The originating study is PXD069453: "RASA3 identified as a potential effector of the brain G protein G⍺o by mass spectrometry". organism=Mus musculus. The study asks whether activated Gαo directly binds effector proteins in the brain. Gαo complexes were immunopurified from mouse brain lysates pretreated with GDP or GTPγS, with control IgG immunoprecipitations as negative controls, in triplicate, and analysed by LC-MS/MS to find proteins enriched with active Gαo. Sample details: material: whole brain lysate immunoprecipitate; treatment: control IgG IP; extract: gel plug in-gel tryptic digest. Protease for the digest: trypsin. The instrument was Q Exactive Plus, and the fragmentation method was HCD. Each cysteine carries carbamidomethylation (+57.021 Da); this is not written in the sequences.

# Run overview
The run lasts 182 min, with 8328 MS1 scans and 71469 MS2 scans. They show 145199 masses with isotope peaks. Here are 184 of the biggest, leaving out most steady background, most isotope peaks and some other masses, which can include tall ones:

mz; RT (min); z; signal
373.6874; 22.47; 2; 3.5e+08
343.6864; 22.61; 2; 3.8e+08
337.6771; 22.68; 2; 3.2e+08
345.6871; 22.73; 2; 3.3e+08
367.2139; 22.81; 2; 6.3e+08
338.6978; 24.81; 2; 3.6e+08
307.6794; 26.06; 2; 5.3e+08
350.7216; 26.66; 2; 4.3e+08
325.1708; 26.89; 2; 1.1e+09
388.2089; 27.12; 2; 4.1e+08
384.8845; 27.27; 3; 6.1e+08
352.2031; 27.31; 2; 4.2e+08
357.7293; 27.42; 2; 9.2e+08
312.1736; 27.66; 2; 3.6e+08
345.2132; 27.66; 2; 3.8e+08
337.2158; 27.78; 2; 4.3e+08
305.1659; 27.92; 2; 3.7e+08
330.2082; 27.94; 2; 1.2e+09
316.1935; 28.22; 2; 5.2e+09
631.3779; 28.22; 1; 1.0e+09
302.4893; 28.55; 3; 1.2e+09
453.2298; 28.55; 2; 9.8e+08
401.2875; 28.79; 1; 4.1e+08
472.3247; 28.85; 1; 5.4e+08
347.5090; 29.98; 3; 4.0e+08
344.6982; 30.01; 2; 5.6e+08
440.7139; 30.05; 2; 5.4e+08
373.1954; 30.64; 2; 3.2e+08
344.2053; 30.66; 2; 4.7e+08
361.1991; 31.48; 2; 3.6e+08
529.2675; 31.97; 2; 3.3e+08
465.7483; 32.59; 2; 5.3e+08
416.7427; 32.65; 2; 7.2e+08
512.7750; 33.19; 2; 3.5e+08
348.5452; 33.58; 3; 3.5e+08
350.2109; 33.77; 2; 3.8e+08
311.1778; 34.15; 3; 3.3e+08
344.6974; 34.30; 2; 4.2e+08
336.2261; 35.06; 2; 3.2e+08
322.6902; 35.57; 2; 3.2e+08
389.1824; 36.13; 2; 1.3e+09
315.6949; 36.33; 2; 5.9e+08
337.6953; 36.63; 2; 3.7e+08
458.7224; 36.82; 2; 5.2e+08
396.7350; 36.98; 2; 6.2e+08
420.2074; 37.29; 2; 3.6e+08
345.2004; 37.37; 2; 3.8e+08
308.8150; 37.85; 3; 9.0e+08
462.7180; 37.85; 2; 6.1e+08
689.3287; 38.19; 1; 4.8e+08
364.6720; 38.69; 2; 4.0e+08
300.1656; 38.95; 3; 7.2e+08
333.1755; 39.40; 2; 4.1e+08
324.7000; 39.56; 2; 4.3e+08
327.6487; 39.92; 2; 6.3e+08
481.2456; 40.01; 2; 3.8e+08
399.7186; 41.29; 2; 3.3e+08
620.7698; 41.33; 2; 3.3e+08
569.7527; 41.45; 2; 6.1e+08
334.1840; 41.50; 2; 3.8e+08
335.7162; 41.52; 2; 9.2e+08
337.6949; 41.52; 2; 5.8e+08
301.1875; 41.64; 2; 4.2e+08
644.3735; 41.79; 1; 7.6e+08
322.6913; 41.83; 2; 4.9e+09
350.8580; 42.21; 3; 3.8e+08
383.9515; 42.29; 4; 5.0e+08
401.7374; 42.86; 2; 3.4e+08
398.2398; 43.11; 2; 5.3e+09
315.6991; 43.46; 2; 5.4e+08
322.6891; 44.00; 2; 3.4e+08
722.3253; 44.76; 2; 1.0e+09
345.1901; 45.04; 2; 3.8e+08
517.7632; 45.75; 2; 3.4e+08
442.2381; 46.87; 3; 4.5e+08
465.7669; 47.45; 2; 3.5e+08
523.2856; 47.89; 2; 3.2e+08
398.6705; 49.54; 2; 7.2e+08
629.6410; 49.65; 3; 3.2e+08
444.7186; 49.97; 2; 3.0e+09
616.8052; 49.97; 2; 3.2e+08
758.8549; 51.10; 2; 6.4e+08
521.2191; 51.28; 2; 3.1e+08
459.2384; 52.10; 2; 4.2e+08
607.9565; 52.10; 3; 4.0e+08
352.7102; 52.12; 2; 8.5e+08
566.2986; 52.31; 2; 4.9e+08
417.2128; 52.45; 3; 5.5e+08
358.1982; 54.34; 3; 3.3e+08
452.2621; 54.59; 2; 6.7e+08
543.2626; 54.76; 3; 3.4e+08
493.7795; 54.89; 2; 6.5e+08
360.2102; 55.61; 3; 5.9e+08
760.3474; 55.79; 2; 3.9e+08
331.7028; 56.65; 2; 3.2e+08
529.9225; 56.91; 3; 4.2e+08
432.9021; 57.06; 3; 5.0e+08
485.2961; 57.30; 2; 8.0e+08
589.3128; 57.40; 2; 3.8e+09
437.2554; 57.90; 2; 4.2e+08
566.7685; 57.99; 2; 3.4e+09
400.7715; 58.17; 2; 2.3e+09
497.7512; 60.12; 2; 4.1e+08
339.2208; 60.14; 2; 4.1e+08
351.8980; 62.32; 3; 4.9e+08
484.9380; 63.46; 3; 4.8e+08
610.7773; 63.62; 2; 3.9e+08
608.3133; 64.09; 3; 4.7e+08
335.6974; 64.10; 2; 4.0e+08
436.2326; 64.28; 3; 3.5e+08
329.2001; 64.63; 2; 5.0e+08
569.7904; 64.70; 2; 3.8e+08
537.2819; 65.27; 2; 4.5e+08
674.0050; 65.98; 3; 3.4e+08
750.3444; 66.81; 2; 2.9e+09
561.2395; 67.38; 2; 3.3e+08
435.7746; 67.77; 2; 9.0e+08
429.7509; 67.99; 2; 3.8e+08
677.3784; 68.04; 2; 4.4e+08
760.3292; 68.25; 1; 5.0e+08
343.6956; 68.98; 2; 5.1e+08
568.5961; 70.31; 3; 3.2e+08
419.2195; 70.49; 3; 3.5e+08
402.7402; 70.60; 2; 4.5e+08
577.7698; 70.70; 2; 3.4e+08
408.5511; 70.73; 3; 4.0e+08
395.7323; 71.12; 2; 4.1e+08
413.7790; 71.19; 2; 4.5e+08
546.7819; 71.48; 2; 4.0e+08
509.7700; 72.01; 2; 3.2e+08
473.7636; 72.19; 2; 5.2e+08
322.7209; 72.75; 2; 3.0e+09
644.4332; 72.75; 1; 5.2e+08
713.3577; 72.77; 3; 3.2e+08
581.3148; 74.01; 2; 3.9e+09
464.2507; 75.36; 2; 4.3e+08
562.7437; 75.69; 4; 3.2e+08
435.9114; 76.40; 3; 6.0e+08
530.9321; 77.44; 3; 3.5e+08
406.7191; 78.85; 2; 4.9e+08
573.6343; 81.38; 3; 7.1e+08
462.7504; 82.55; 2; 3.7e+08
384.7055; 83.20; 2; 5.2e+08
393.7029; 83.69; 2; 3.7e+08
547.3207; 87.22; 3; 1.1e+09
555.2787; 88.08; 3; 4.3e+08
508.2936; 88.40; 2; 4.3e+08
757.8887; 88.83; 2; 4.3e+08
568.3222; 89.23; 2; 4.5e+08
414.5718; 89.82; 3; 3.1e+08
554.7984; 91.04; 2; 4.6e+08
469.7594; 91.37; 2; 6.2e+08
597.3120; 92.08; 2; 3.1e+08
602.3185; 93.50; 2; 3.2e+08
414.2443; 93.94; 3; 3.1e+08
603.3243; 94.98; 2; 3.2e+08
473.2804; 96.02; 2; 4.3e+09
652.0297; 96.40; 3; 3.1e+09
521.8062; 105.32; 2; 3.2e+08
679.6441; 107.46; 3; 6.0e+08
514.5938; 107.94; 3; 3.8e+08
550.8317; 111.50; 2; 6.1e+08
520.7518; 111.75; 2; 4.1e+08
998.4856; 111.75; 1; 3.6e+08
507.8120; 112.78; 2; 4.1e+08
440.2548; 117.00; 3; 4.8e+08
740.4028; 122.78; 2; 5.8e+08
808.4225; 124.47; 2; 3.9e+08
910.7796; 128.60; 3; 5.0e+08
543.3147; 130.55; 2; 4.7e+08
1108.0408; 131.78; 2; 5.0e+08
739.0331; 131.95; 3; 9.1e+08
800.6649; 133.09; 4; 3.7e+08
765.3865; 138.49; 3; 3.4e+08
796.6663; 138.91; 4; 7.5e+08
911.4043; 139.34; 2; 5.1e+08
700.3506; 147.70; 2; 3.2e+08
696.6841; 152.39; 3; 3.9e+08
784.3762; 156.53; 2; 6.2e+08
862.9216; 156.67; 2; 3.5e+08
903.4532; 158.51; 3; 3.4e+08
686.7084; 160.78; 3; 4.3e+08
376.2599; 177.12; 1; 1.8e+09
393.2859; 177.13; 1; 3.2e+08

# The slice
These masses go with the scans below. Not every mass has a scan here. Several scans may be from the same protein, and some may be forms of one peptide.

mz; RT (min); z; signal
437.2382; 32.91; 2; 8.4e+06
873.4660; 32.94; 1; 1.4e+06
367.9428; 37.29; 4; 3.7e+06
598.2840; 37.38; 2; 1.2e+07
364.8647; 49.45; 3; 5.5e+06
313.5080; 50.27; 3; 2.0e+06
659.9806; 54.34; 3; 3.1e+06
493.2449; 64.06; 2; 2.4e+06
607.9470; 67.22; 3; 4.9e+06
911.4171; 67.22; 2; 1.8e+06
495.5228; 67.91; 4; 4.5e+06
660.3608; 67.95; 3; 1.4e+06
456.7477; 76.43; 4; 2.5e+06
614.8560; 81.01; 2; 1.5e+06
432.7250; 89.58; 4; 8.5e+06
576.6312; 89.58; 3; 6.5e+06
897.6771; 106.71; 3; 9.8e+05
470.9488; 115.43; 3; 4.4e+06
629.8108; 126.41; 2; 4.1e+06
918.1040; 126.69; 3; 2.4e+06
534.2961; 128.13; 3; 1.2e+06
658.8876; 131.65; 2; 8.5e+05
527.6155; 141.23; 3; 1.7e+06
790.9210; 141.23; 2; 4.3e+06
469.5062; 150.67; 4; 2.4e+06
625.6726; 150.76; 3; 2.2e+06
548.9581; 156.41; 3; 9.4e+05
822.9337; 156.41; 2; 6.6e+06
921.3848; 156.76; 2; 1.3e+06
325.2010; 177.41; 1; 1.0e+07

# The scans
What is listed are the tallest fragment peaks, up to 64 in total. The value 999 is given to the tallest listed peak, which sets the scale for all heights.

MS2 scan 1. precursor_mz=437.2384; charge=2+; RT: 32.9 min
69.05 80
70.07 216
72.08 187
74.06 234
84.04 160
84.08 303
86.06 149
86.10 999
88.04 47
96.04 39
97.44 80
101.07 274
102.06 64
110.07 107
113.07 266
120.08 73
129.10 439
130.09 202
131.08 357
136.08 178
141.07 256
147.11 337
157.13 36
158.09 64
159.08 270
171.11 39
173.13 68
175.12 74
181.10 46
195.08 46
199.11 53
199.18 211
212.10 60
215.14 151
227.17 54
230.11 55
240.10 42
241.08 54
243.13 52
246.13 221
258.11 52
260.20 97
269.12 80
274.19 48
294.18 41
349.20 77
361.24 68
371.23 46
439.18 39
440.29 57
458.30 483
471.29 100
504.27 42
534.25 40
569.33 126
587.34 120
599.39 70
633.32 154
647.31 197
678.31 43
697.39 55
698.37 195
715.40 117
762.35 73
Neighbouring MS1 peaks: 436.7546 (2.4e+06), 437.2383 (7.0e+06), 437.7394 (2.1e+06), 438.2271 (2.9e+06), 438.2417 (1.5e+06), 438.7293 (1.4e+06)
Proposed sequence: GTQEPTLK (confidence 99%)
Source protein: [F-actin]-monooxygenase MICAL3 (Mical3, Q8CJ19)
Peak labels: 147.11 -> y1 +K, 260.20 -> y2 +L, 361.24 -> y3 +T, 458.30 -> y4 +P, 587.34 -> y5 +E, 715.40 -> y6 +Q, 159.08 -> b2 +GT, 129.10 -> y1-H2O, 130.09 -> y1-NH3, 440.29 -> y4-H2O, 569.33 -> y5-H2O, 697.39 -> y6-H2O, 698.37 -> y6-NH3, 349.20 -> y6-H2O^2, 141.07 -> b2-H2O, 269.12 -> b3-H2O, 131.08 -> a2, 171.11 -> internal PT-CO, 181.10 -> internal PT-H2O, 199.11 -> internal PT, 212.10 -> internal TQ-H2O, 215.14 -> internal TL, 230.11 -> internal TQ, 240.10 -> internal QE-H2O, 258.11 -> internal QE, 70.07 -> P immonium, 74.06 -> T immonium, 84.04 -> E-H2O immonium, 84.08 -> K-NH3 immonium, 86.10 -> L/I immonium, 101.07 -> Q immonium, 102.06 -> E immonium

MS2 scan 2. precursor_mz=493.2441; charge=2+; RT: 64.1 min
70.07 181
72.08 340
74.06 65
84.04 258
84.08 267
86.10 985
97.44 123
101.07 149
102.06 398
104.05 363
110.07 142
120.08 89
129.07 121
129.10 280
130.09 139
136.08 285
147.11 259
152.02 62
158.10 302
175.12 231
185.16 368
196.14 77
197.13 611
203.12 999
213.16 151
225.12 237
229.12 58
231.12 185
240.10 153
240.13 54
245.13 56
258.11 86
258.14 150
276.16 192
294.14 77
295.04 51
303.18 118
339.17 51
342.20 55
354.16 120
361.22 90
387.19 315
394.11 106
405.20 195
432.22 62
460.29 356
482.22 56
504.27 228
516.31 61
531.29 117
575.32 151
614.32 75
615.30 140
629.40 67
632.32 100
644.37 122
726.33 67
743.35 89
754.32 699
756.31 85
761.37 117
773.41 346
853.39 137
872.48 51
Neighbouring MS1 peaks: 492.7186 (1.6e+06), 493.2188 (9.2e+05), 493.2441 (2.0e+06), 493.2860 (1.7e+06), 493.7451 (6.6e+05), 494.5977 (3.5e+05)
Proposed sequence: (pyro)-QLEQVEEK (confidence 99%)
Source protein: [F-actin]-monooxygenase MICAL3 (Mical3, Q8CJ19)
Peak labels: 147.11 -> y1 +K, 276.16 -> y2 +E, 405.20 -> y3 +E, 504.27 -> y4 +V, 632.32 -> y5 +Q, 761.37 -> y6 +E, 225.12 -> b2 +(pyro)-QL, 354.16 -> b3 +E, 482.22 -> b4 +Q, 129.10 -> y1-H2O, 130.09 -> y1-NH3, 258.14 -> y2-H2O, 387.19 -> y3-H2O, 614.32 -> y5-H2O, 615.30 -> y5-NH3, 743.35 -> y6-H2O, 84.04 -> a1, 197.13 -> a2, 72.08 -> V immonium, 84.08 -> K-NH3 immonium, 86.10 -> L/I immonium, 101.07 -> Q immonium, 102.06 -> E immonium
Looks chimeric with: IVELVEQR, charge 2, m/z 493.29; its peaks: 175.12 -> y1, 213.16 -> b2, 303.18 -> y2, 342.20 -> b3, 432.22 -> y3, 531.29 -> y4, 644.37 -> y5, 773.41 -> y6, 872.48 -> y7

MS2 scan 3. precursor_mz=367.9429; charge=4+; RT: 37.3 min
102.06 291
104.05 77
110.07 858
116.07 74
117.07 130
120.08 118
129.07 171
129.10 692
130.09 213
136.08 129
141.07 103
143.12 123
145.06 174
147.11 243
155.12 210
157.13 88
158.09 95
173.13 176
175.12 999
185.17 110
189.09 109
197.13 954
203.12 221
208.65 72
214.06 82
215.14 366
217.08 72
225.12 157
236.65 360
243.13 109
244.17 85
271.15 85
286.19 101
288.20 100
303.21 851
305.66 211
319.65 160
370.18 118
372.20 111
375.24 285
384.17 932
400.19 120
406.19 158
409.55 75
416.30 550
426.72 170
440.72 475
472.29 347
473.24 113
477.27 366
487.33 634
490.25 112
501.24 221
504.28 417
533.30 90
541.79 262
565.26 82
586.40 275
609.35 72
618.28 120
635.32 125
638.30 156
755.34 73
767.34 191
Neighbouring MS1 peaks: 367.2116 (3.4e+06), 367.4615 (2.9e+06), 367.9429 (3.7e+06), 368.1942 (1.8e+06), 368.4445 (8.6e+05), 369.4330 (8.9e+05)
Proposed sequence: ELGSESTRHPSLR (confidence 99%)
Source protein: [F-actin]-monooxygenase MICAL3 (Mical3, Q8CJ19)
Peak labels: 175.12 -> y1 +R, 288.20 -> y2 +L, 375.24 -> y3 +S, 472.29 -> y4 +P, 236.65 -> y4^2, 609.35 -> y5 +H, 477.27 -> y8^2 +STR, 541.79 -> y9^2 +E, 409.55 -> y11^3 +GS, 243.13 -> b2 +EL, 158.09 -> y1-NH3, 225.12 -> b2-H2O, 102.06 -> a1, 215.14 -> a2, 490.25 -> p^3, 110.07 -> H immonium

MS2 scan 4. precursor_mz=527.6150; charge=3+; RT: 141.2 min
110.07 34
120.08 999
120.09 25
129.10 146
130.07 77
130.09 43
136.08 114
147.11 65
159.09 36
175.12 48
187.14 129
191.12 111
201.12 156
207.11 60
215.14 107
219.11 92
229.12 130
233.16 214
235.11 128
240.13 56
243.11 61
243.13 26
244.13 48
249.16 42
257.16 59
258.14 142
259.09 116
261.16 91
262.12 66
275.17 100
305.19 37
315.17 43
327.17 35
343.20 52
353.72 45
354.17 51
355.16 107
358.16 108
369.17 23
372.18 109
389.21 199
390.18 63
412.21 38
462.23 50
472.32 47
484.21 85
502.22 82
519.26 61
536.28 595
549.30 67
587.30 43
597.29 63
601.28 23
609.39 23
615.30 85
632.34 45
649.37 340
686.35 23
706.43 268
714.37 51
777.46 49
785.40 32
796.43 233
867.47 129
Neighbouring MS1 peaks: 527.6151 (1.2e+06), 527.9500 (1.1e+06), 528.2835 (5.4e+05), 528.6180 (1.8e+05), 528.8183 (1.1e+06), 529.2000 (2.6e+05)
Proposed sequence: VEEISGVAFIFNQK (confidence 99%)
Source protein: [F-actin]-monooxygenase MICAL3 (Mical3, Q8CJ19) (or a close relative)
Peak labels: 147.11 -> y1 +K, 275.17 -> y2 +Q, 389.21 -> y3 +N, 536.28 -> y4 +F, 649.37 -> y5 +I, 796.43 -> y6 +F, 867.47 -> y7 +A, 229.12 -> b2 +VE, 358.16 -> b3 +E, 615.30 -> b6 +ISG, 714.37 -> b7 +V, 785.40 -> b8 +A, 129.10 -> y1-H2O, 130.09 -> y1-NH3, 257.16 -> y2-H2O, 258.14 -> y2-NH3, 372.18 -> y3-NH3, 519.26 -> y4-NH3, 632.34 -> y5-NH3, 597.29 -> b6-H2O, 201.12 -> a2, 587.30 -> a6, 191.12 -> internal AF-CO, 215.14 -> internal EI-CO, 219.11 -> internal AF, 233.16 -> internal FI-CO, 243.11 -> internal NQ, 243.13 -> internal EI, 244.13 -> internal SGV, 259.09 -> internal EE, 261.16 -> internal FI, 262.12 -> internal FN, 315.17 -> internal SGVA, 390.18 -> internal FNQ, 120.08 -> F immonium

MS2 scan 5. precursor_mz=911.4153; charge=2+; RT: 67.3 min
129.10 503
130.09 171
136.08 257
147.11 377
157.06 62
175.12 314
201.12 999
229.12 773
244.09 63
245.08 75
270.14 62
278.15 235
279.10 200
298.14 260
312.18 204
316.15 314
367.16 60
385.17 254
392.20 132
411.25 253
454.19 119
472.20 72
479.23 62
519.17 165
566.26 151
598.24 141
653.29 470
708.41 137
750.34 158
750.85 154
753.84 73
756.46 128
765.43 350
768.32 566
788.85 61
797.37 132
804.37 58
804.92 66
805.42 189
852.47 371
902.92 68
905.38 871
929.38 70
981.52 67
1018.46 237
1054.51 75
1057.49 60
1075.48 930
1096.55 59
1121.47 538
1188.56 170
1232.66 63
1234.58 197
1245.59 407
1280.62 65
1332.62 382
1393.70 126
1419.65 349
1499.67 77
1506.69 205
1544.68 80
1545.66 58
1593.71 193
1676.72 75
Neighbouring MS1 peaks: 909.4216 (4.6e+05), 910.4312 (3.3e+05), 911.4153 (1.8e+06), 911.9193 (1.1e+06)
Proposed sequence: DLSSSSGLGLHDSSSNMK (confidence 99%)
Source protein: [F-actin]-monooxygenase MICAL3 (Mical3, Q8CJ19)
Peak labels: 147.11 -> y1 +K, 278.15 -> y2 +M, 392.20 -> y3 +N, 479.23 -> y4 +S, 566.26 -> y5 +S, 653.29 -> y6 +S, 768.32 -> y7 +D, 905.38 -> y8 +H, 1018.46 -> y9 +L, 1075.48 -> y10 +G, 1188.56 -> y11 +L, 1245.59 -> y12 +G, 1332.62 -> y13 +S, 1419.65 -> y14 +S, 1506.69 -> y15 +S, 753.84 -> y15^2, 1593.71 -> y16 +S, 797.37 -> y16^2, 229.12 -> b2 +DL, 316.15 -> b3 +S, 804.37 -> b9, 1054.51 -> b11 +LH, 1544.68 -> b16, 129.10 -> y1-H2O, 130.09 -> y1-NH3, 788.85 -> y16-NH3^2, 298.14 -> b3-H2O, 385.17 -> b4-H2O, 472.20 -> b5-H2O, 201.12 -> a2

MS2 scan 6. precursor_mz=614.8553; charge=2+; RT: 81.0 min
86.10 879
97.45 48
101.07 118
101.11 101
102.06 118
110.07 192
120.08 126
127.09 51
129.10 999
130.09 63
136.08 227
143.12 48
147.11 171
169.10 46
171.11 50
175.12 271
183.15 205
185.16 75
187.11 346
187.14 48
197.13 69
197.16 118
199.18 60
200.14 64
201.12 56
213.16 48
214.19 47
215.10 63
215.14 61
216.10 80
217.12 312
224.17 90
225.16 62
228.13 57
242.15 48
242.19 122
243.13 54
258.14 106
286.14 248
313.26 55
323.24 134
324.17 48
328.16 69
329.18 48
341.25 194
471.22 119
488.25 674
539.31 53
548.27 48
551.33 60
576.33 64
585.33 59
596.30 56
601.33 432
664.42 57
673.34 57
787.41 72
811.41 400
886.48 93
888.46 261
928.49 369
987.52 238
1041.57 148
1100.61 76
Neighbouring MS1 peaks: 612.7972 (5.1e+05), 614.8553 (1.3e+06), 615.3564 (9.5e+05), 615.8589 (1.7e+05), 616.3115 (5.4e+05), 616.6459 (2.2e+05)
Proposed sequence: KLVALYHQEK (confidence 75%)
Source protein: Superkiller complex protein 3 (Skic3, F8VPK0), if the peptide is right
Peak labels: 147.11 -> y1 +K, 888.46 -> y7, 987.52 -> y8 +V, 1100.61 -> y9 +L, 242.19 -> b2 +KL, 341.25 -> b3 +V, 129.10 -> y1-H2O, 130.09 -> y1-NH3, 258.14 -> y2-H2O, 224.17 -> b2-H2O, 225.16 -> b2-NH3, 323.24 -> b3-H2O, 101.11 -> a1, 214.19 -> a2, 313.26 -> a3, 86.10 -> L/I immonium, 101.07 -> Q immonium, 102.06 -> E immonium, 110.07 -> H immonium, 136.08 -> Y immonium

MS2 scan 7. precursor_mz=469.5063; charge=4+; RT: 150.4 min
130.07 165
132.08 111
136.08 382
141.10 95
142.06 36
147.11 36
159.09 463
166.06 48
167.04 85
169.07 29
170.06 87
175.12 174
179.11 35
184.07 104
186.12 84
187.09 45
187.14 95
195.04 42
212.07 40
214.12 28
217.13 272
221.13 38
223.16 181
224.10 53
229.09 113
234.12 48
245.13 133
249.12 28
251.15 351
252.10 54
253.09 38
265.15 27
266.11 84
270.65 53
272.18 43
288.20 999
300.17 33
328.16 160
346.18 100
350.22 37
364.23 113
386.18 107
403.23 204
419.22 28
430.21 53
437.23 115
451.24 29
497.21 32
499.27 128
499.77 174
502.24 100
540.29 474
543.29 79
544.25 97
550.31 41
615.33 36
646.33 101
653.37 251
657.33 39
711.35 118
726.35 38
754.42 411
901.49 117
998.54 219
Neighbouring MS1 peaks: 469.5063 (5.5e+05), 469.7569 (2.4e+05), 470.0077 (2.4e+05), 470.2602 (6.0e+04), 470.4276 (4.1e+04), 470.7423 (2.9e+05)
Proposed sequence: NNVLHLWPFTIHDLR (confidence 99%)
Source protein: [F-actin]-monooxygenase MICAL3 (Mical3, Q8CJ19) (or a close relative)
Peak labels: 175.12 -> y1 +R, 288.20 -> y2 +L, 403.23 -> y3 +D, 540.29 -> y4 +H, 270.65 -> y4^2, 653.37 -> y5 +I, 754.42 -> y6 +T, 901.49 -> y7 +F, 998.54 -> y8 +P, 499.77 -> y8^2, 229.09 -> b2 +NN, 328.16 -> b3 +V, 212.07 -> b2-NH3, 186.12 -> internal NV-CO, 214.12 -> internal NV, 217.13 -> internal PF-CO, 221.13 -> internal FT-CO, 223.16 -> internal LH-CO, 245.13 -> internal PF, 249.12 -> internal FT, 251.15 -> internal LH, 253.09 -> internal HD, 272.18 -> internal LW-CO, 300.17 -> internal LW, 346.18 -> internal PFT, 350.22 -> internal VLH, 364.23 -> internal LHL, 437.23 -> internal HLW, 499.27 -> internal FTIH, 550.31 -> internal LHLW, 711.35 -> internal PFTIHD, 159.09 -> W immonium

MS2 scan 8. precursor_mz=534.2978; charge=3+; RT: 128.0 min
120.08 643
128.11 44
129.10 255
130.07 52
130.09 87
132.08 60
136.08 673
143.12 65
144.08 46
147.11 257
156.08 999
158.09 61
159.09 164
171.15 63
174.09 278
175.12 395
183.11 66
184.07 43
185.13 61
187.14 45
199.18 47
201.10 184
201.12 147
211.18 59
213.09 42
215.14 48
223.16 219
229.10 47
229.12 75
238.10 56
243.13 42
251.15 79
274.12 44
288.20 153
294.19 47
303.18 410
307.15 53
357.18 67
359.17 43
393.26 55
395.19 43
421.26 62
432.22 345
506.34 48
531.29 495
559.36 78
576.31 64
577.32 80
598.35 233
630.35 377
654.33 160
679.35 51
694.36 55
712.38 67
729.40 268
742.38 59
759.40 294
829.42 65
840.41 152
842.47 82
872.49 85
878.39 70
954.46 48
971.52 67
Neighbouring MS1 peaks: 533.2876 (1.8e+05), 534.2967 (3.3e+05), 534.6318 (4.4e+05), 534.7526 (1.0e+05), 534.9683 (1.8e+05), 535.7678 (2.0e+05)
Proposed sequence: KILNEMLEVVEQR (confidence 99%)
Source protein: [F-actin]-monooxygenase MICAL3 (Mical3, Q8CJ19)
Peak labels: 175.12 -> y1 +R, 303.18 -> y2 +Q, 432.22 -> y3 +E, 531.29 -> y4 +V, 630.35 -> y5 +V, 759.40 -> y6 +E, 872.49 -> y7 +L, 598.35 -> b5, 729.40 -> b6 +M, 842.47 -> b7 +L, 971.52 -> b8 +E, 158.09 -> y1-NH3, 742.38 -> y6-NH3, 357.18 -> internal LNE

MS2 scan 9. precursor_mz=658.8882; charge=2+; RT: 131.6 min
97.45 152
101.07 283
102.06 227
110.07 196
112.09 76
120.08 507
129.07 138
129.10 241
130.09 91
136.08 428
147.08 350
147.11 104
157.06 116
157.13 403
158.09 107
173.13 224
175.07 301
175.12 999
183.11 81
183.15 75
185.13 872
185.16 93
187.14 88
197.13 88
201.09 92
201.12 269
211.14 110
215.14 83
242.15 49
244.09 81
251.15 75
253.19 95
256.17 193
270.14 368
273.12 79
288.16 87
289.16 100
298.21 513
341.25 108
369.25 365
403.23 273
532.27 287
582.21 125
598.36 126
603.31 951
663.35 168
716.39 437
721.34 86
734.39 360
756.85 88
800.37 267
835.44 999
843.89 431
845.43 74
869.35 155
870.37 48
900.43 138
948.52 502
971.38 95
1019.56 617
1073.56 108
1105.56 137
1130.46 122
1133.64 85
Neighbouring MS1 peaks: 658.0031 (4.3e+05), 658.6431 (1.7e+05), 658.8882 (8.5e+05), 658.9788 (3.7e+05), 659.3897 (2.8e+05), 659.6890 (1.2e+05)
Proposed sequence: LAIAITANFINR (confidence 99%)
Source protein: [F-actin]-monooxygenase MICAL3 (Mical3, Q8CJ19) (or a close relative)
Peak labels: 175.12 -> y1 +R, 289.16 -> y2 +N, 663.35 -> y5 +NFI, 734.39 -> y6 +A, 835.44 -> y7 +T, 948.52 -> y8 +I, 1019.56 -> y9 +A, 185.13 -> b2 +LA, 298.21 -> b3 +I, 369.25 -> b4 +A, 158.09 -> y1-NH3, 157.13 -> a2, 341.25 -> a4, 187.14 -> internal IT-CO, 197.13 -> internal IT-H2O, 215.14 -> internal IT, 256.17 -> internal AIA, 112.09 -> R-NH3 immonium, 120.08 -> F immonium

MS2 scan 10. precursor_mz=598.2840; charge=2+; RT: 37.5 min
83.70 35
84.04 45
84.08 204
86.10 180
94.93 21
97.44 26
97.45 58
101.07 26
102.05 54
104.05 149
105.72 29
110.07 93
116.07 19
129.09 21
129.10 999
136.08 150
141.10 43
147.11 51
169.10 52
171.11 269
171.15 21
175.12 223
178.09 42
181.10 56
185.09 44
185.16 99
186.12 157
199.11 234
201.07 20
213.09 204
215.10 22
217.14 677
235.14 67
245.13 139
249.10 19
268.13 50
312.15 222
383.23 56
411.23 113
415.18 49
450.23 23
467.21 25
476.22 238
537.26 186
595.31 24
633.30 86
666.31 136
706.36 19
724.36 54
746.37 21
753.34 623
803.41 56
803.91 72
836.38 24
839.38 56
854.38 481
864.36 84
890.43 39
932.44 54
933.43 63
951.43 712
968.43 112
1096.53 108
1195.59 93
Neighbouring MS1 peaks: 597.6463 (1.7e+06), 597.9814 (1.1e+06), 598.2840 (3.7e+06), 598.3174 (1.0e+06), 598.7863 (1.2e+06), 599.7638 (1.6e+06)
Proposed sequence: MLPTSESSTSR (confidence 99%)
Source protein: [F-actin]-monooxygenase MICAL3 (Mical3, Q8CJ19)
Peak labels: 175.12 -> y1 +R, 450.23 -> y4 +STS, 537.26 -> y5 +S, 666.31 -> y6 +E, 753.34 -> y7 +S, 854.38 -> y8 +T, 951.43 -> y9 +P, 476.22 -> y9^2, 245.13 -> b2 +ML, 836.38 -> y8-H2O, 933.43 -> y9-H2O, 467.21 -> y9-H2O^2, 217.14 -> a2, 171.11 -> internal PT-CO, 181.10 -> internal PT-H2O, 199.11 -> internal PT, 415.18 -> internal PTSE, 84.04 -> E-H2O immonium, 86.10 -> L/I immonium, 102.05 -> E immonium, 104.05 -> M immonium

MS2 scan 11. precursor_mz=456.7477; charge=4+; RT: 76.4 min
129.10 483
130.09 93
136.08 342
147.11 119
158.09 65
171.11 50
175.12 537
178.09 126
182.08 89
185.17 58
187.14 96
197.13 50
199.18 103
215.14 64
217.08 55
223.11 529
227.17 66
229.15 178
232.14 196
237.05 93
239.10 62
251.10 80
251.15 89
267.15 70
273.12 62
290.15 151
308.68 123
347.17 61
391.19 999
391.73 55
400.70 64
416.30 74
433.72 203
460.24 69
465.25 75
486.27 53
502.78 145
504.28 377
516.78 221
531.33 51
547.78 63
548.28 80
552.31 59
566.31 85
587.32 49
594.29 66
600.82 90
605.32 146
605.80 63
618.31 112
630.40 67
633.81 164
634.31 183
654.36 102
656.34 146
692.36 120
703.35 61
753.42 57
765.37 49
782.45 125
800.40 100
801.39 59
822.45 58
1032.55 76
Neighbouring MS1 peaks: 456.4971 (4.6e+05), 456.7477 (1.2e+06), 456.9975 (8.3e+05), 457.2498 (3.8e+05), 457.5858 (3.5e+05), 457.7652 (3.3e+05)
Proposed sequence: SYKGERPTLVSTLTDR with an M+1 precursor (confidence 99%)
Source protein: [F-actin]-monooxygenase MICAL3 (Mical3, Q8CJ19)
Peak labels: 175.12 -> y1 +R, 290.15 -> y2 +D, 391.19 -> y3 +T, 504.28 -> y4 +L, 605.32 -> y5 +T, 692.36 -> y6 +S, 251.10 -> b2 +SY, 460.24 -> b8^2, 1032.55 -> b9 +L, 516.78 -> b9^2, 566.31 -> b10^2 +V, 158.09 -> y1-NH3, 273.12 -> y2-NH3, 486.27 -> y4-H2O, 587.32 -> y5-H2O, 703.35 -> b6-H2O, 800.40 -> b7-H2O, 801.39 -> b7-NH3, 400.70 -> b7-H2O^2, 600.82 -> b11-H2O^2, 223.11 -> a2, 187.14 -> internal TL-CO, 197.13 -> internal TL-H2O, 215.14 -> internal TL, 217.08 -> internal TD, 136.08 -> Y immonium

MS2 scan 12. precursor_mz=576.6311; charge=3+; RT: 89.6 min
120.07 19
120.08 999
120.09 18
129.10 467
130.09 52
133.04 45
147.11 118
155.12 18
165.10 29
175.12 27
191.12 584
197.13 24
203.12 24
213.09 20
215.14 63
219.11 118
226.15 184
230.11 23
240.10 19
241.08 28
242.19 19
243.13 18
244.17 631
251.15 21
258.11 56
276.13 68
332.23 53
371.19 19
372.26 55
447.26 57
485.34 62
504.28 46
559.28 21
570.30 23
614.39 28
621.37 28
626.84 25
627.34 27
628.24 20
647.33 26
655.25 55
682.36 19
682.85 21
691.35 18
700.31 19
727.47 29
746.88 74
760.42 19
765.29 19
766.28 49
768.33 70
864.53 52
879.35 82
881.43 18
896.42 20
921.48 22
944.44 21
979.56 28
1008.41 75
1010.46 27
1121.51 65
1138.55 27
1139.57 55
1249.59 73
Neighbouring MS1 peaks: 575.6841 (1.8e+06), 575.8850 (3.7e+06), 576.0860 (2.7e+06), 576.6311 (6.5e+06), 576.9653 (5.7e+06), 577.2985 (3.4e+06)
Proposed sequence: AFQELCDHLELKPK (confidence 99%)
Source protein: [F-actin]-monooxygenase MICAL3 (Mical3, Q8CJ19)
Peak labels: 147.11 -> y1 +K, 244.17 -> y2 +P, 372.26 -> y3 +K, 485.34 -> y4 +L, 614.39 -> y5 +E, 727.47 -> y6 +L, 864.53 -> y7 +H, 979.56 -> y8 +D, 1139.57 -> y9 +C, 570.30 -> y9^2, 626.84 -> y10^2 +L, 691.35 -> y11^2 +E, 219.11 -> b2 +AF, 129.10 -> y1-H2O, 130.09 -> y1-NH3, 226.15 -> y2-H2O, 682.36 -> y11-H2O^2, 682.85 -> y11-NH3^2, 746.88 -> y12-NH3^2, 191.12 -> a2, 215.14 -> internal EL-CO, 230.11 -> internal QE-CO, 240.10 -> internal QE-H2O, 242.19 -> internal LK, 243.13 -> internal EL, 251.15 -> internal HL, 258.11 -> internal QE, 276.13 -> internal FQ, 371.19 -> internal QEL, 120.08 -> F immonium, 133.04 -> C(cam) immonium, 627.34 -> y10^2 M+1

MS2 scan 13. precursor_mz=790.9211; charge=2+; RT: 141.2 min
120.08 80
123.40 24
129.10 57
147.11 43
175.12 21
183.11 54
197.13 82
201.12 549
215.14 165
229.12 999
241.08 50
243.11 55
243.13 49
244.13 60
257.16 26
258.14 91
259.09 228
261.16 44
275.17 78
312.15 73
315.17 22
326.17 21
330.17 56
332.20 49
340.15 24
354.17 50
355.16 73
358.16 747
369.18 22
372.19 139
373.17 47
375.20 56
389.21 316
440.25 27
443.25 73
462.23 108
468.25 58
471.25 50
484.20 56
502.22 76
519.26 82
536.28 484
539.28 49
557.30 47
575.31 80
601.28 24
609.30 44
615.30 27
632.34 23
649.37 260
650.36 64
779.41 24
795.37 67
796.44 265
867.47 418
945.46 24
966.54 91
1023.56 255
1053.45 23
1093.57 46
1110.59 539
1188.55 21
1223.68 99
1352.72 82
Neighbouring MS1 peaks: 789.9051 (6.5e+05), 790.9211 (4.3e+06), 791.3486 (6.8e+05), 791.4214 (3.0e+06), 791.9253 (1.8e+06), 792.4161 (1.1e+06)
Same neutral mass as scan 4, at another charge and at about the same time. Shared peaks include scan 4's b6, y1, y2, y3, y4, y5, y6 and y7.
Proposed sequence: VEEISGVAFIFNQK (confidence 99%)
Source protein: [F-actin]-monooxygenase MICAL3 (Mical3, Q8CJ19) (or a close relative)
Peak labels: 147.11 -> y1 +K, 275.17 -> y2 +Q, 389.21 -> y3 +N, 536.28 -> y4 +F, 649.37 -> y5 +I, 796.44 -> y6 +F, 867.47 -> y7 +A, 966.54 -> y8 +V, 1023.56 -> y9 +G, 1110.59 -> y10 +S, 1223.68 -> y11 +I, 1352.72 -> y12 +E, 229.12 -> b2 +VE, 358.16 -> b3 +E, 471.25 -> b4 +I, 615.30 -> b6 +SG, 129.10 -> y1-H2O, 257.16 -> y2-H2O, 258.14 -> y2-NH3, 372.19 -> y3-NH3, 519.26 -> y4-NH3, 632.34 -> y5-NH3, 779.41 -> y6-NH3, 1093.57 -> y10-NH3, 340.15 -> b3-H2O, 201.12 -> a2, 330.17 -> a3, 443.25 -> a4, 215.14 -> internal EI-CO, 241.08 -> internal EE-H2O, 243.11 -> internal NQ, 243.13 -> internal EI, 244.13 -> internal SGV, 259.09 -> internal EE, 261.16 -> internal FI, 315.17 -> internal SGVA, 332.20 -> internal AFI, 375.20 -> internal IFN, 120.08 -> F immonium

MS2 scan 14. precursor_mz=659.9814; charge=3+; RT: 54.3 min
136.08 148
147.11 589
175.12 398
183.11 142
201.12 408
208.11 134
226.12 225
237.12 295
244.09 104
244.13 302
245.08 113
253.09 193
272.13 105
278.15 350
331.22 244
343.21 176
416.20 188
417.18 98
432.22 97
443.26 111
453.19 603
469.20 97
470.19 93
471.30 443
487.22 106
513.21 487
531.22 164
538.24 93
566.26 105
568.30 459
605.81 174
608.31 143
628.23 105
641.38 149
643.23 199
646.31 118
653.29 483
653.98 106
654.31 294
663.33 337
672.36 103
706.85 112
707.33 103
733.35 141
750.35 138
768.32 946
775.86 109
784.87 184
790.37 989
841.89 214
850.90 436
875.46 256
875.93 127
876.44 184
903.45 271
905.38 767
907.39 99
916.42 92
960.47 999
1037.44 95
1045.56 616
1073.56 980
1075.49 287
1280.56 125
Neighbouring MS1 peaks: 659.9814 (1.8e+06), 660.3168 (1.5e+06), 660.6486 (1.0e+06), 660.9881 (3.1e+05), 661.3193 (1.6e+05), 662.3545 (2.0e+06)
Relative to scan 5, the neutral mass is about 156.11 Da heavier. The peaks in common include scan 5's y1, y2, y5, y6, y7, y8 and y10. Shifted by that mass: scan 5's b9 to 960.47 (b10 here).
Proposed sequence: RDLSSSSGLGLHDSSSNMK (confidence 99%)
Source protein: [F-actin]-monooxygenase MICAL3 (Mical3, Q8CJ19)
Peak labels: 147.11 -> y1 +K, 278.15 -> y2 +M, 566.26 -> y5 +SSN, 653.29 -> y6 +S, 768.32 -> y7 +D, 905.38 -> y8 +H, 453.19 -> y8^2, 1075.49 -> y10 +GL, 538.24 -> y10^2, 272.13 -> b2 +RD, 646.31 -> b6, 733.35 -> b7 +S, 790.37 -> b8 +G, 903.45 -> b9 +L, 960.47 -> b10 +G, 1073.56 -> b11 +L, 605.81 -> b12^2 +H, 663.33 -> b13^2 +D, 706.85 -> b14^2 +S, 850.90 -> b17^2 +SSN, 916.42 -> b18^2 +M, 784.87 -> b16-H2O^2, 841.89 -> b17-H2O^2, 875.46 -> a9, 1045.56 -> a11, 653.98 -> p-H2O^3, 654.31 -> p-NH3^3, 183.11 -> internal LS-H2O, 201.12 -> internal LS, 253.09 -> internal HD

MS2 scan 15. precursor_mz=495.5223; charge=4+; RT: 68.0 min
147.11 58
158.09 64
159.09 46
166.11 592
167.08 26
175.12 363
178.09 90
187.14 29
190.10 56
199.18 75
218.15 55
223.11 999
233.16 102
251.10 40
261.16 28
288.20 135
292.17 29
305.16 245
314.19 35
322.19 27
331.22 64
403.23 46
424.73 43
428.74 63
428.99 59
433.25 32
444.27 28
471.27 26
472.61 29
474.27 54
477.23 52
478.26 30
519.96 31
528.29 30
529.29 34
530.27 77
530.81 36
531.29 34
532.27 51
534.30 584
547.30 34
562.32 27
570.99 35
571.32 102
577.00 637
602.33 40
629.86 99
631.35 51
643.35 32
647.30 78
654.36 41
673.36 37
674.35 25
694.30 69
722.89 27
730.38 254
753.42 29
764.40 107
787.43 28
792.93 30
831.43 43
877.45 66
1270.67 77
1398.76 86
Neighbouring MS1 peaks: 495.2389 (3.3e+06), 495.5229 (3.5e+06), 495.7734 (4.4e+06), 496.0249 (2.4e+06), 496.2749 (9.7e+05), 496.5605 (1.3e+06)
Proposed sequence: SYKGERPTLVSTLTDRR (confidence 99%)
Source protein: [F-actin]-monooxygenase MICAL3 (Mical3, Q8CJ19)
Peak labels: 175.12 -> y1 +R, 331.22 -> y2 +R, 166.11 -> y2^2, 547.30 -> y4 +TD, 424.73 -> y7^2 +STL, 474.27 -> y8^2 +V, 530.81 -> y9^2 +L, 629.86 -> y11^2 +PT, 534.30 -> y14^3 +GER, 577.00 -> y15^3 +K, 631.35 -> y16^3 +Y, 251.10 -> b2 +SY, 478.26 -> b13^3, 602.33 -> b16^3 +TDR, 158.09 -> y1-NH3, 314.19 -> y2-NH3, 529.29 -> y4-H2O, 530.27 -> y4-NH3, 643.35 -> y5-NH3, 831.43 -> y7-NH3, 223.11 -> a2, 292.17 -> internal YK, 471.27 -> internal KGER

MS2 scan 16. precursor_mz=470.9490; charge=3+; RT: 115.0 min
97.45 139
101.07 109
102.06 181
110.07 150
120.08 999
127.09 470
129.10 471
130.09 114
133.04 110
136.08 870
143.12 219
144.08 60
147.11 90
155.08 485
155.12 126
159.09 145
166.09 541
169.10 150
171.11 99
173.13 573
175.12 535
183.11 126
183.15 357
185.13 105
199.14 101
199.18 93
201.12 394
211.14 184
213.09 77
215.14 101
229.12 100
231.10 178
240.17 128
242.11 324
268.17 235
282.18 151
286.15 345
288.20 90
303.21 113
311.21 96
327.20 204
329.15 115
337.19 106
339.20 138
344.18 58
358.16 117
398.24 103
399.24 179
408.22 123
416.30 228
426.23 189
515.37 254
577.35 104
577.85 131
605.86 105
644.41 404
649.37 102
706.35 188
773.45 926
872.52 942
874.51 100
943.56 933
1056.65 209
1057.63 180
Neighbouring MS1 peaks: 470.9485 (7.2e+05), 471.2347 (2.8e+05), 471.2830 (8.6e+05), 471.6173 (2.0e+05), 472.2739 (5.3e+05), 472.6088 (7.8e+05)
Proposed sequence: LSGPLAVEEVLKR (confidence 99%)
Source protein: [F-actin]-monooxygenase MICAL3 (Mical3, Q8CJ19)
Peak labels: 175.12 -> y1 +R, 303.21 -> y2 +K, 416.30 -> y3 +L, 515.37 -> y4 +V, 644.41 -> y5 +E, 773.45 -> y6 +E, 872.52 -> y7 +V, 943.56 -> y8 +A, 1056.65 -> y9 +L, 577.35 -> y10^2 +P, 605.86 -> y11^2 +G, 649.37 -> y12^2 +S, 201.12 -> b2 +LS, 183.11 -> b2-H2O, 337.19 -> b4-H2O, 173.13 -> a2, 242.11 -> internal SGP, 268.17 -> internal GPL, 282.18 -> internal PLA, 339.20 -> internal GPLA, 358.16 -> internal VEE, 102.06 -> E immonium, 577.85 -> y10^2 M+1

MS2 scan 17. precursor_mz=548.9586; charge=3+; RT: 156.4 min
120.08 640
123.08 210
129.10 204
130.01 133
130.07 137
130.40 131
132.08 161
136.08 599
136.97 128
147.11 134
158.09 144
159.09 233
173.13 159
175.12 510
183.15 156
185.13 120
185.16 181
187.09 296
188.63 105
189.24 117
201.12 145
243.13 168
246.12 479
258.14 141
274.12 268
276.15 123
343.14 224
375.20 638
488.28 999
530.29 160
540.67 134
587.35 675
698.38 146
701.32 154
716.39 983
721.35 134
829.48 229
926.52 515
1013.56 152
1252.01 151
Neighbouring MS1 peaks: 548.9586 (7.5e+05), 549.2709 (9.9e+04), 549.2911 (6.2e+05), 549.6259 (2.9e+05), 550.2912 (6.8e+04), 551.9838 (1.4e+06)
Proposed sequence: SWSLGTSPLEVLAER (confidence 99%)
Source protein: [F-actin]-monooxygenase MICAL3 (Mical3, Q8CJ19)
Peak labels: 175.12 -> y1 +R, 375.20 -> y3 +AE, 488.28 -> y4 +L, 587.35 -> y5 +V, 716.39 -> y6 +E, 829.48 -> y7 +L, 926.52 -> y8 +P, 1013.56 -> y9 +S, 274.12 -> b2 +SW, 158.09 -> y1-NH3, 698.38 -> y6-H2O, 343.14 -> b3-H2O, 701.32 -> b7-H2O, 246.12 -> a2, 173.13 -> internal SL-CO, 185.13 -> internal LA, 201.12 -> internal SL, 243.13 -> internal LE, 258.14 -> internal SLG, 159.09 -> W immonium

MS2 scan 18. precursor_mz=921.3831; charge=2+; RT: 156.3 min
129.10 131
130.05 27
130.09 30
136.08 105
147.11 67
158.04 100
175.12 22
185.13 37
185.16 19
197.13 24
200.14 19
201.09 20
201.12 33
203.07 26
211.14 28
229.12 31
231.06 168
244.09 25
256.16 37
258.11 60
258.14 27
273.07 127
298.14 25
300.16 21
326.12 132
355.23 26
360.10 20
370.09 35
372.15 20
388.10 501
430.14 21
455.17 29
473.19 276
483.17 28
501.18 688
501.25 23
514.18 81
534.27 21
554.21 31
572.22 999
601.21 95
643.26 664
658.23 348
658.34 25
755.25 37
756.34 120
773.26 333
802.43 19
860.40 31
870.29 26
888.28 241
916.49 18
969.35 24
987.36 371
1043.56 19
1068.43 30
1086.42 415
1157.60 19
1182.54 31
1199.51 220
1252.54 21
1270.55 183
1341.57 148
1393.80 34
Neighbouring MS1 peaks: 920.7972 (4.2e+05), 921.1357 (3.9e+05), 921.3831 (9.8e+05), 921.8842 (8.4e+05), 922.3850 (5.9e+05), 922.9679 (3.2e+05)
Proposed sequence: no reliable match

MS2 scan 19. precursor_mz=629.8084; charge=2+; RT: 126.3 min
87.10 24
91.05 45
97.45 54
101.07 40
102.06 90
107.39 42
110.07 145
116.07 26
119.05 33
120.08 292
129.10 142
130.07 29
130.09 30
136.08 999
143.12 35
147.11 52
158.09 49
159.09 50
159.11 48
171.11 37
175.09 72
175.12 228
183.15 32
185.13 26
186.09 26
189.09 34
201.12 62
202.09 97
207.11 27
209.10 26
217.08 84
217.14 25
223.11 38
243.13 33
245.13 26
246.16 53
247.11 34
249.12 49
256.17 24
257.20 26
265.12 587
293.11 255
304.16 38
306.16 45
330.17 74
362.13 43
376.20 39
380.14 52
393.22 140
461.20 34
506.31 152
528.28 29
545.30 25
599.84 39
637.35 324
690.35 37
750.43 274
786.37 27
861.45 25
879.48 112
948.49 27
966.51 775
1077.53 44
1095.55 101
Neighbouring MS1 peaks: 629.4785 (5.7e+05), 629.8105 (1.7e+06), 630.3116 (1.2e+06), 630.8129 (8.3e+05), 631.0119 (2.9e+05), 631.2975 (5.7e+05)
Proposed sequence: YESELMIFAR (confidence 99%)
Source protein: [F-actin]-monooxygenase MICAL3 (Mical3, Q8CJ19)
Peak labels: 175.12 -> y1 +R, 246.16 -> y2 +A, 393.22 -> y3 +F, 506.31 -> y4 +I, 637.35 -> y5 +M, 750.43 -> y6 +L, 879.48 -> y7 +E, 966.51 -> y8 +S, 1095.55 -> y9 +E, 293.11 -> b2 +YE, 380.14 -> b3 +S, 158.09 -> y1-NH3, 376.20 -> y3-NH3, 948.49 -> y8-H2O, 362.13 -> b3-H2O, 265.12 -> a2, 189.09 -> internal ES-CO, 217.08 -> internal ES, 217.14 -> internal LM-CO, 243.13 -> internal EL, 245.13 -> internal LM, 330.17 -> internal SEL, 461.20 -> internal SELM, 102.06 -> E immonium, 120.08 -> F immonium, 136.08 -> Y immonium

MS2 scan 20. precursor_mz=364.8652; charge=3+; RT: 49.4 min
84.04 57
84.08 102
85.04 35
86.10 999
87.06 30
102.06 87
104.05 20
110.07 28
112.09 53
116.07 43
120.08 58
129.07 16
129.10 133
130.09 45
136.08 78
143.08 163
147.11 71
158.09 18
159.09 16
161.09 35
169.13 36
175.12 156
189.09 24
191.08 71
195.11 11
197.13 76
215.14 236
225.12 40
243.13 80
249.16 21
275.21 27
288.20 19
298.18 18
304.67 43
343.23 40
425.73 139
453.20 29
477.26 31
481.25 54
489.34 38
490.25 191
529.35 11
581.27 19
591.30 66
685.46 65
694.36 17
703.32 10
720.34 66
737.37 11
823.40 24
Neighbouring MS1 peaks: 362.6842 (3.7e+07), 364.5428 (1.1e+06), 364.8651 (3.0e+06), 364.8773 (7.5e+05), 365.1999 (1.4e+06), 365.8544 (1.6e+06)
Proposed sequence: IELENYRR (confidence 99%)
Source protein: [F-actin]-monooxygenase MICAL3 (Mical3, Q8CJ19)
Peak labels: 175.12 -> y1 +R, 304.67 -> y4^2 +NYR, 737.37 -> y5 +E, 425.73 -> y6^2 +L, 490.25 -> y7^2 +E, 243.13 -> b2 +IE, 158.09 -> y1-NH3, 477.26 -> y3-NH3, 591.30 -> y4-NH3, 720.34 -> y5-NH3, 481.25 -> y7-H2O^2, 225.12 -> b2-H2O, 215.14 -> a2, 84.04 -> E-H2O immonium, 86.10 -> L/I immonium, 87.06 -> N immonium, 102.06 -> E immonium, 112.09 -> R-NH3 immonium, 136.08 -> Y immonium

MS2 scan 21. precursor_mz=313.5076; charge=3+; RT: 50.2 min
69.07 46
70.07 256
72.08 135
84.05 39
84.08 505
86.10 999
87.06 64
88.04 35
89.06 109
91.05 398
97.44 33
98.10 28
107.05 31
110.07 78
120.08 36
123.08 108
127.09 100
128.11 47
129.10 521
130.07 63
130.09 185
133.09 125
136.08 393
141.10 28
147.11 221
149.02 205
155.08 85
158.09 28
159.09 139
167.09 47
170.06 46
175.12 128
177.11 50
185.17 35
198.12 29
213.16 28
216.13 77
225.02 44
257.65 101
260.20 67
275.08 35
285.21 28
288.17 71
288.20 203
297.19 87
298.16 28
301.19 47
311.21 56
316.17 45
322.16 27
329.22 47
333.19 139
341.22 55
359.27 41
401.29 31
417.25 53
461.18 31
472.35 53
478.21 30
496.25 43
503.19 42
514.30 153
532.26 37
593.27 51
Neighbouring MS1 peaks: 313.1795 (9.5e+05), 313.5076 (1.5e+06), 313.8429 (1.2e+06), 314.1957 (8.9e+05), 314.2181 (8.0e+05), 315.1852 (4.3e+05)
Proposed sequence: SKLNYWK (confidence 99%)
Source protein: [F-actin]-monooxygenase MICAL3 (Mical3, Q8CJ19)
Peak labels: 147.11 -> y1 +K, 333.19 -> y2 +W, 496.25 -> y3 +Y, 216.13 -> b2 +SK, 329.22 -> b3 +L, 129.10 -> y1-H2O, 130.09 -> y1-NH3, 316.17 -> y2-NH3, 593.27 -> y4-NH3, 198.12 -> b2-H2O, 311.21 -> b3-H2O, 84.08 -> K-NH3 immonium, 86.10 -> L/I immonium, 87.06 -> N immonium, 136.08 -> Y immonium, 159.09 -> W immonium

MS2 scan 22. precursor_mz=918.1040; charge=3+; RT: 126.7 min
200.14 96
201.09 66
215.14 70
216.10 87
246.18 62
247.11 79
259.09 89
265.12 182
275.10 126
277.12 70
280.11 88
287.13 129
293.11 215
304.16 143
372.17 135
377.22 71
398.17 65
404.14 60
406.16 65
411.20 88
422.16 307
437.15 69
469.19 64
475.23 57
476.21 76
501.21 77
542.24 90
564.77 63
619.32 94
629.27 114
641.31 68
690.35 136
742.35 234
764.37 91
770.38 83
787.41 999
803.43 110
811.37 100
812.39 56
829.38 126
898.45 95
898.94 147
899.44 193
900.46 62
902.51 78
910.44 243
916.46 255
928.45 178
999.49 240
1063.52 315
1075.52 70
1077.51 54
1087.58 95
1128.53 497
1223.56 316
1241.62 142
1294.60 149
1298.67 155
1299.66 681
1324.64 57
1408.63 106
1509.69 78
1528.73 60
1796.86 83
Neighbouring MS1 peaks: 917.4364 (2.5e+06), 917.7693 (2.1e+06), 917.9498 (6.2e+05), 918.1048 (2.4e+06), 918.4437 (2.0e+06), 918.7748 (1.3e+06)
Proposed sequence: QVEELEEVPEETQAEHNLSSVLDK (confidence 60%)
Source protein: [F-actin]-monooxygenase MICAL3 (Mical3, Q8CJ19), if the peptide is right
Peak labels: 1796.86 -> y16, 898.94 -> y16^2, 1077.51 -> y19^2 +EEV, 469.19 -> b4-NH3, 1294.60 -> b23-H2O^2, 200.14 -> a2, 899.44 -> y16^2 M+1
Looks chimeric with: AYHEQLSVAEITNACFEPANQMVK, charge 3, m/z 917.44; its peaks: 246.18 -> y2, 377.22 -> y3, 501.21 -> b4, 619.32 -> y5, 629.27 -> b5, 742.35 -> b6, 787.41 -> y7, 829.38 -> b7, 916.46 -> y8, 928.45 -> b8, 999.49 -> b9, 1063.52 -> y9, 1128.53 -> b10, 1223.56 -> y10, 1241.62 -> b11, 1408.63 -> y12, 1509.69 -> y13

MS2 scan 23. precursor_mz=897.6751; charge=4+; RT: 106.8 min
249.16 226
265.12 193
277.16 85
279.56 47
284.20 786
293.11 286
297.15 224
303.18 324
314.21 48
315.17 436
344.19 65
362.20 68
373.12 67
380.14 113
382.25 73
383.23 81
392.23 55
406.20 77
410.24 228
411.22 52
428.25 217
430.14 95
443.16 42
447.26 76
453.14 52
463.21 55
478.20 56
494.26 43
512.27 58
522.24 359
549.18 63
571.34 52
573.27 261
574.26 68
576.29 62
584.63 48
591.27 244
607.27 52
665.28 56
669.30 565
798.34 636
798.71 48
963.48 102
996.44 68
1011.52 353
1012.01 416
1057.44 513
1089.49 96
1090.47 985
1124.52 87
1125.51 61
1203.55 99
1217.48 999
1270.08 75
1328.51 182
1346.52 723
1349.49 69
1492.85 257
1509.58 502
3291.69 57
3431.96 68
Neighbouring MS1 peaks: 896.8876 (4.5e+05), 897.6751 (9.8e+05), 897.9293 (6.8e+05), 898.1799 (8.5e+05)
Proposed sequence: LNSLLSEYESGPDCPPQN(deam)VHYRPINVNSSDGK (confidence 25%); LNSLLSEYESGPDCPPQNVHYRPIN(deam)VNSSDGK (confidence 15%); LNSLLSEYESGPDCPPQ(deam)NVHYRPINVNSSDGK (confidence 10%)
Source protein: Pleckstrin homology domain containing, family A member 5 (Plekha5, E9Q6H8), if the peptide is right
Peak labels under the best match: 406.20 -> y4, 607.27 -> y6 +NS, 963.48 -> y17^2, 1012.01 -> y18^2 +P, 1270.08 -> y23^2, 315.17 -> b3 +LNS, 428.25 -> b4 +L, 297.15 -> b3-H2O, 410.24 -> b4-H2O, 411.22 -> b4-NH3

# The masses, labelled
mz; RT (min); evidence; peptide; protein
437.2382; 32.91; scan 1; GTQEPTLK; Mical3
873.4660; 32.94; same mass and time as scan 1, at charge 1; GTQEPTLK; Mical3
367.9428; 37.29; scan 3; ELGSESTRHPSLR; Mical3
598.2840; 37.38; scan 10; MLPTSESSTSR; Mical3
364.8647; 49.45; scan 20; IELENYRR; Mical3
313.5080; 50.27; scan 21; SKLNYWK; Mical3
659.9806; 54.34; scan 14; RDLSSSSGLGLHDSSSNMK; Mical3
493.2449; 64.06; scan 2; (pyro)-QLEQVEEK; Mical3
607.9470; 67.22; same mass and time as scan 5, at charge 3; DLSSSSGLGLHDSSSNMK; Mical3
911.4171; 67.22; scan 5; DLSSSSGLGLHDSSSNMK; Mical3
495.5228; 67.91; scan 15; SYKGERPTLVSTLTDRR; Mical3
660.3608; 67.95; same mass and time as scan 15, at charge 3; SYKGERPTLVSTLTDRR; Mical3
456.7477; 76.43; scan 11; SYKGERPTLVSTLTDR with an M+1 precursor; Mical3
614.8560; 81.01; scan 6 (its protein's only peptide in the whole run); KLVALYHQEK (uncertain); Skic3, if the peptide is right (rests on one peptide)
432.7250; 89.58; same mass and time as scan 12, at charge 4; AFQELCDHLELKPK; Mical3
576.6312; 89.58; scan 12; AFQELCDHLELKPK; Mical3
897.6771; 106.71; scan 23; LNSLLSEYESGPDCPPQN(deam)VHYRPINVNSSDGK (only a guess); Plekha5, if the peptide is right
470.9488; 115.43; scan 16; LSGPLAVEEVLKR; Mical3
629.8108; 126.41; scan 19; YESELMIFAR; Mical3
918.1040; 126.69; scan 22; QVEELEEVPEETQAEHNLSSVLDK (uncertain); Mical3, if the peptide is right
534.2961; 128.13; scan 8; KILNEMLEVVEQR; Mical3
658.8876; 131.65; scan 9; LAIAITANFINR; Mical3 (or a close relative)
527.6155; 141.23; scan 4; VEEISGVAFIFNQK; Mical3 (or a close relative)
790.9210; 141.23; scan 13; VEEISGVAFIFNQK; Mical3 (or a close relative)
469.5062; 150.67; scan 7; NNVLHLWPFTIHDLR; Mical3 (or a close relative)
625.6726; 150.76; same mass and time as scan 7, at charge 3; NNVLHLWPFTIHDLR; Mical3 (or a close relative)
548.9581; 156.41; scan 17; SWSLGTSPLEVLAER; Mical3
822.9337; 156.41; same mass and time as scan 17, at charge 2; SWSLGTSPLEVLAER; Mical3
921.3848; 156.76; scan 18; unknown; -
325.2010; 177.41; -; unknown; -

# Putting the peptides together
- Scans 1, 2, 3, 4, 5, 7, 8, 9, 10, 11, 12, 13, 14, 15, 16, 17, 19, 20 and 21: 18 peptides of [F-actin]-monooxygenase MICAL3 (Mical3, Q8CJ19). These scans cover residues 31-44, 55-61, 124-138, 241-252, 260-273, 427-441, 695-711, 891-898, 1051-1061, 1306-1318, 1418-1436, 1635-1655, 1848-1855, 1901-1910 and 1946-1958 of its 1993 residues. 3 of the peptides could also come from a close relative. Scan 22 may belong here too.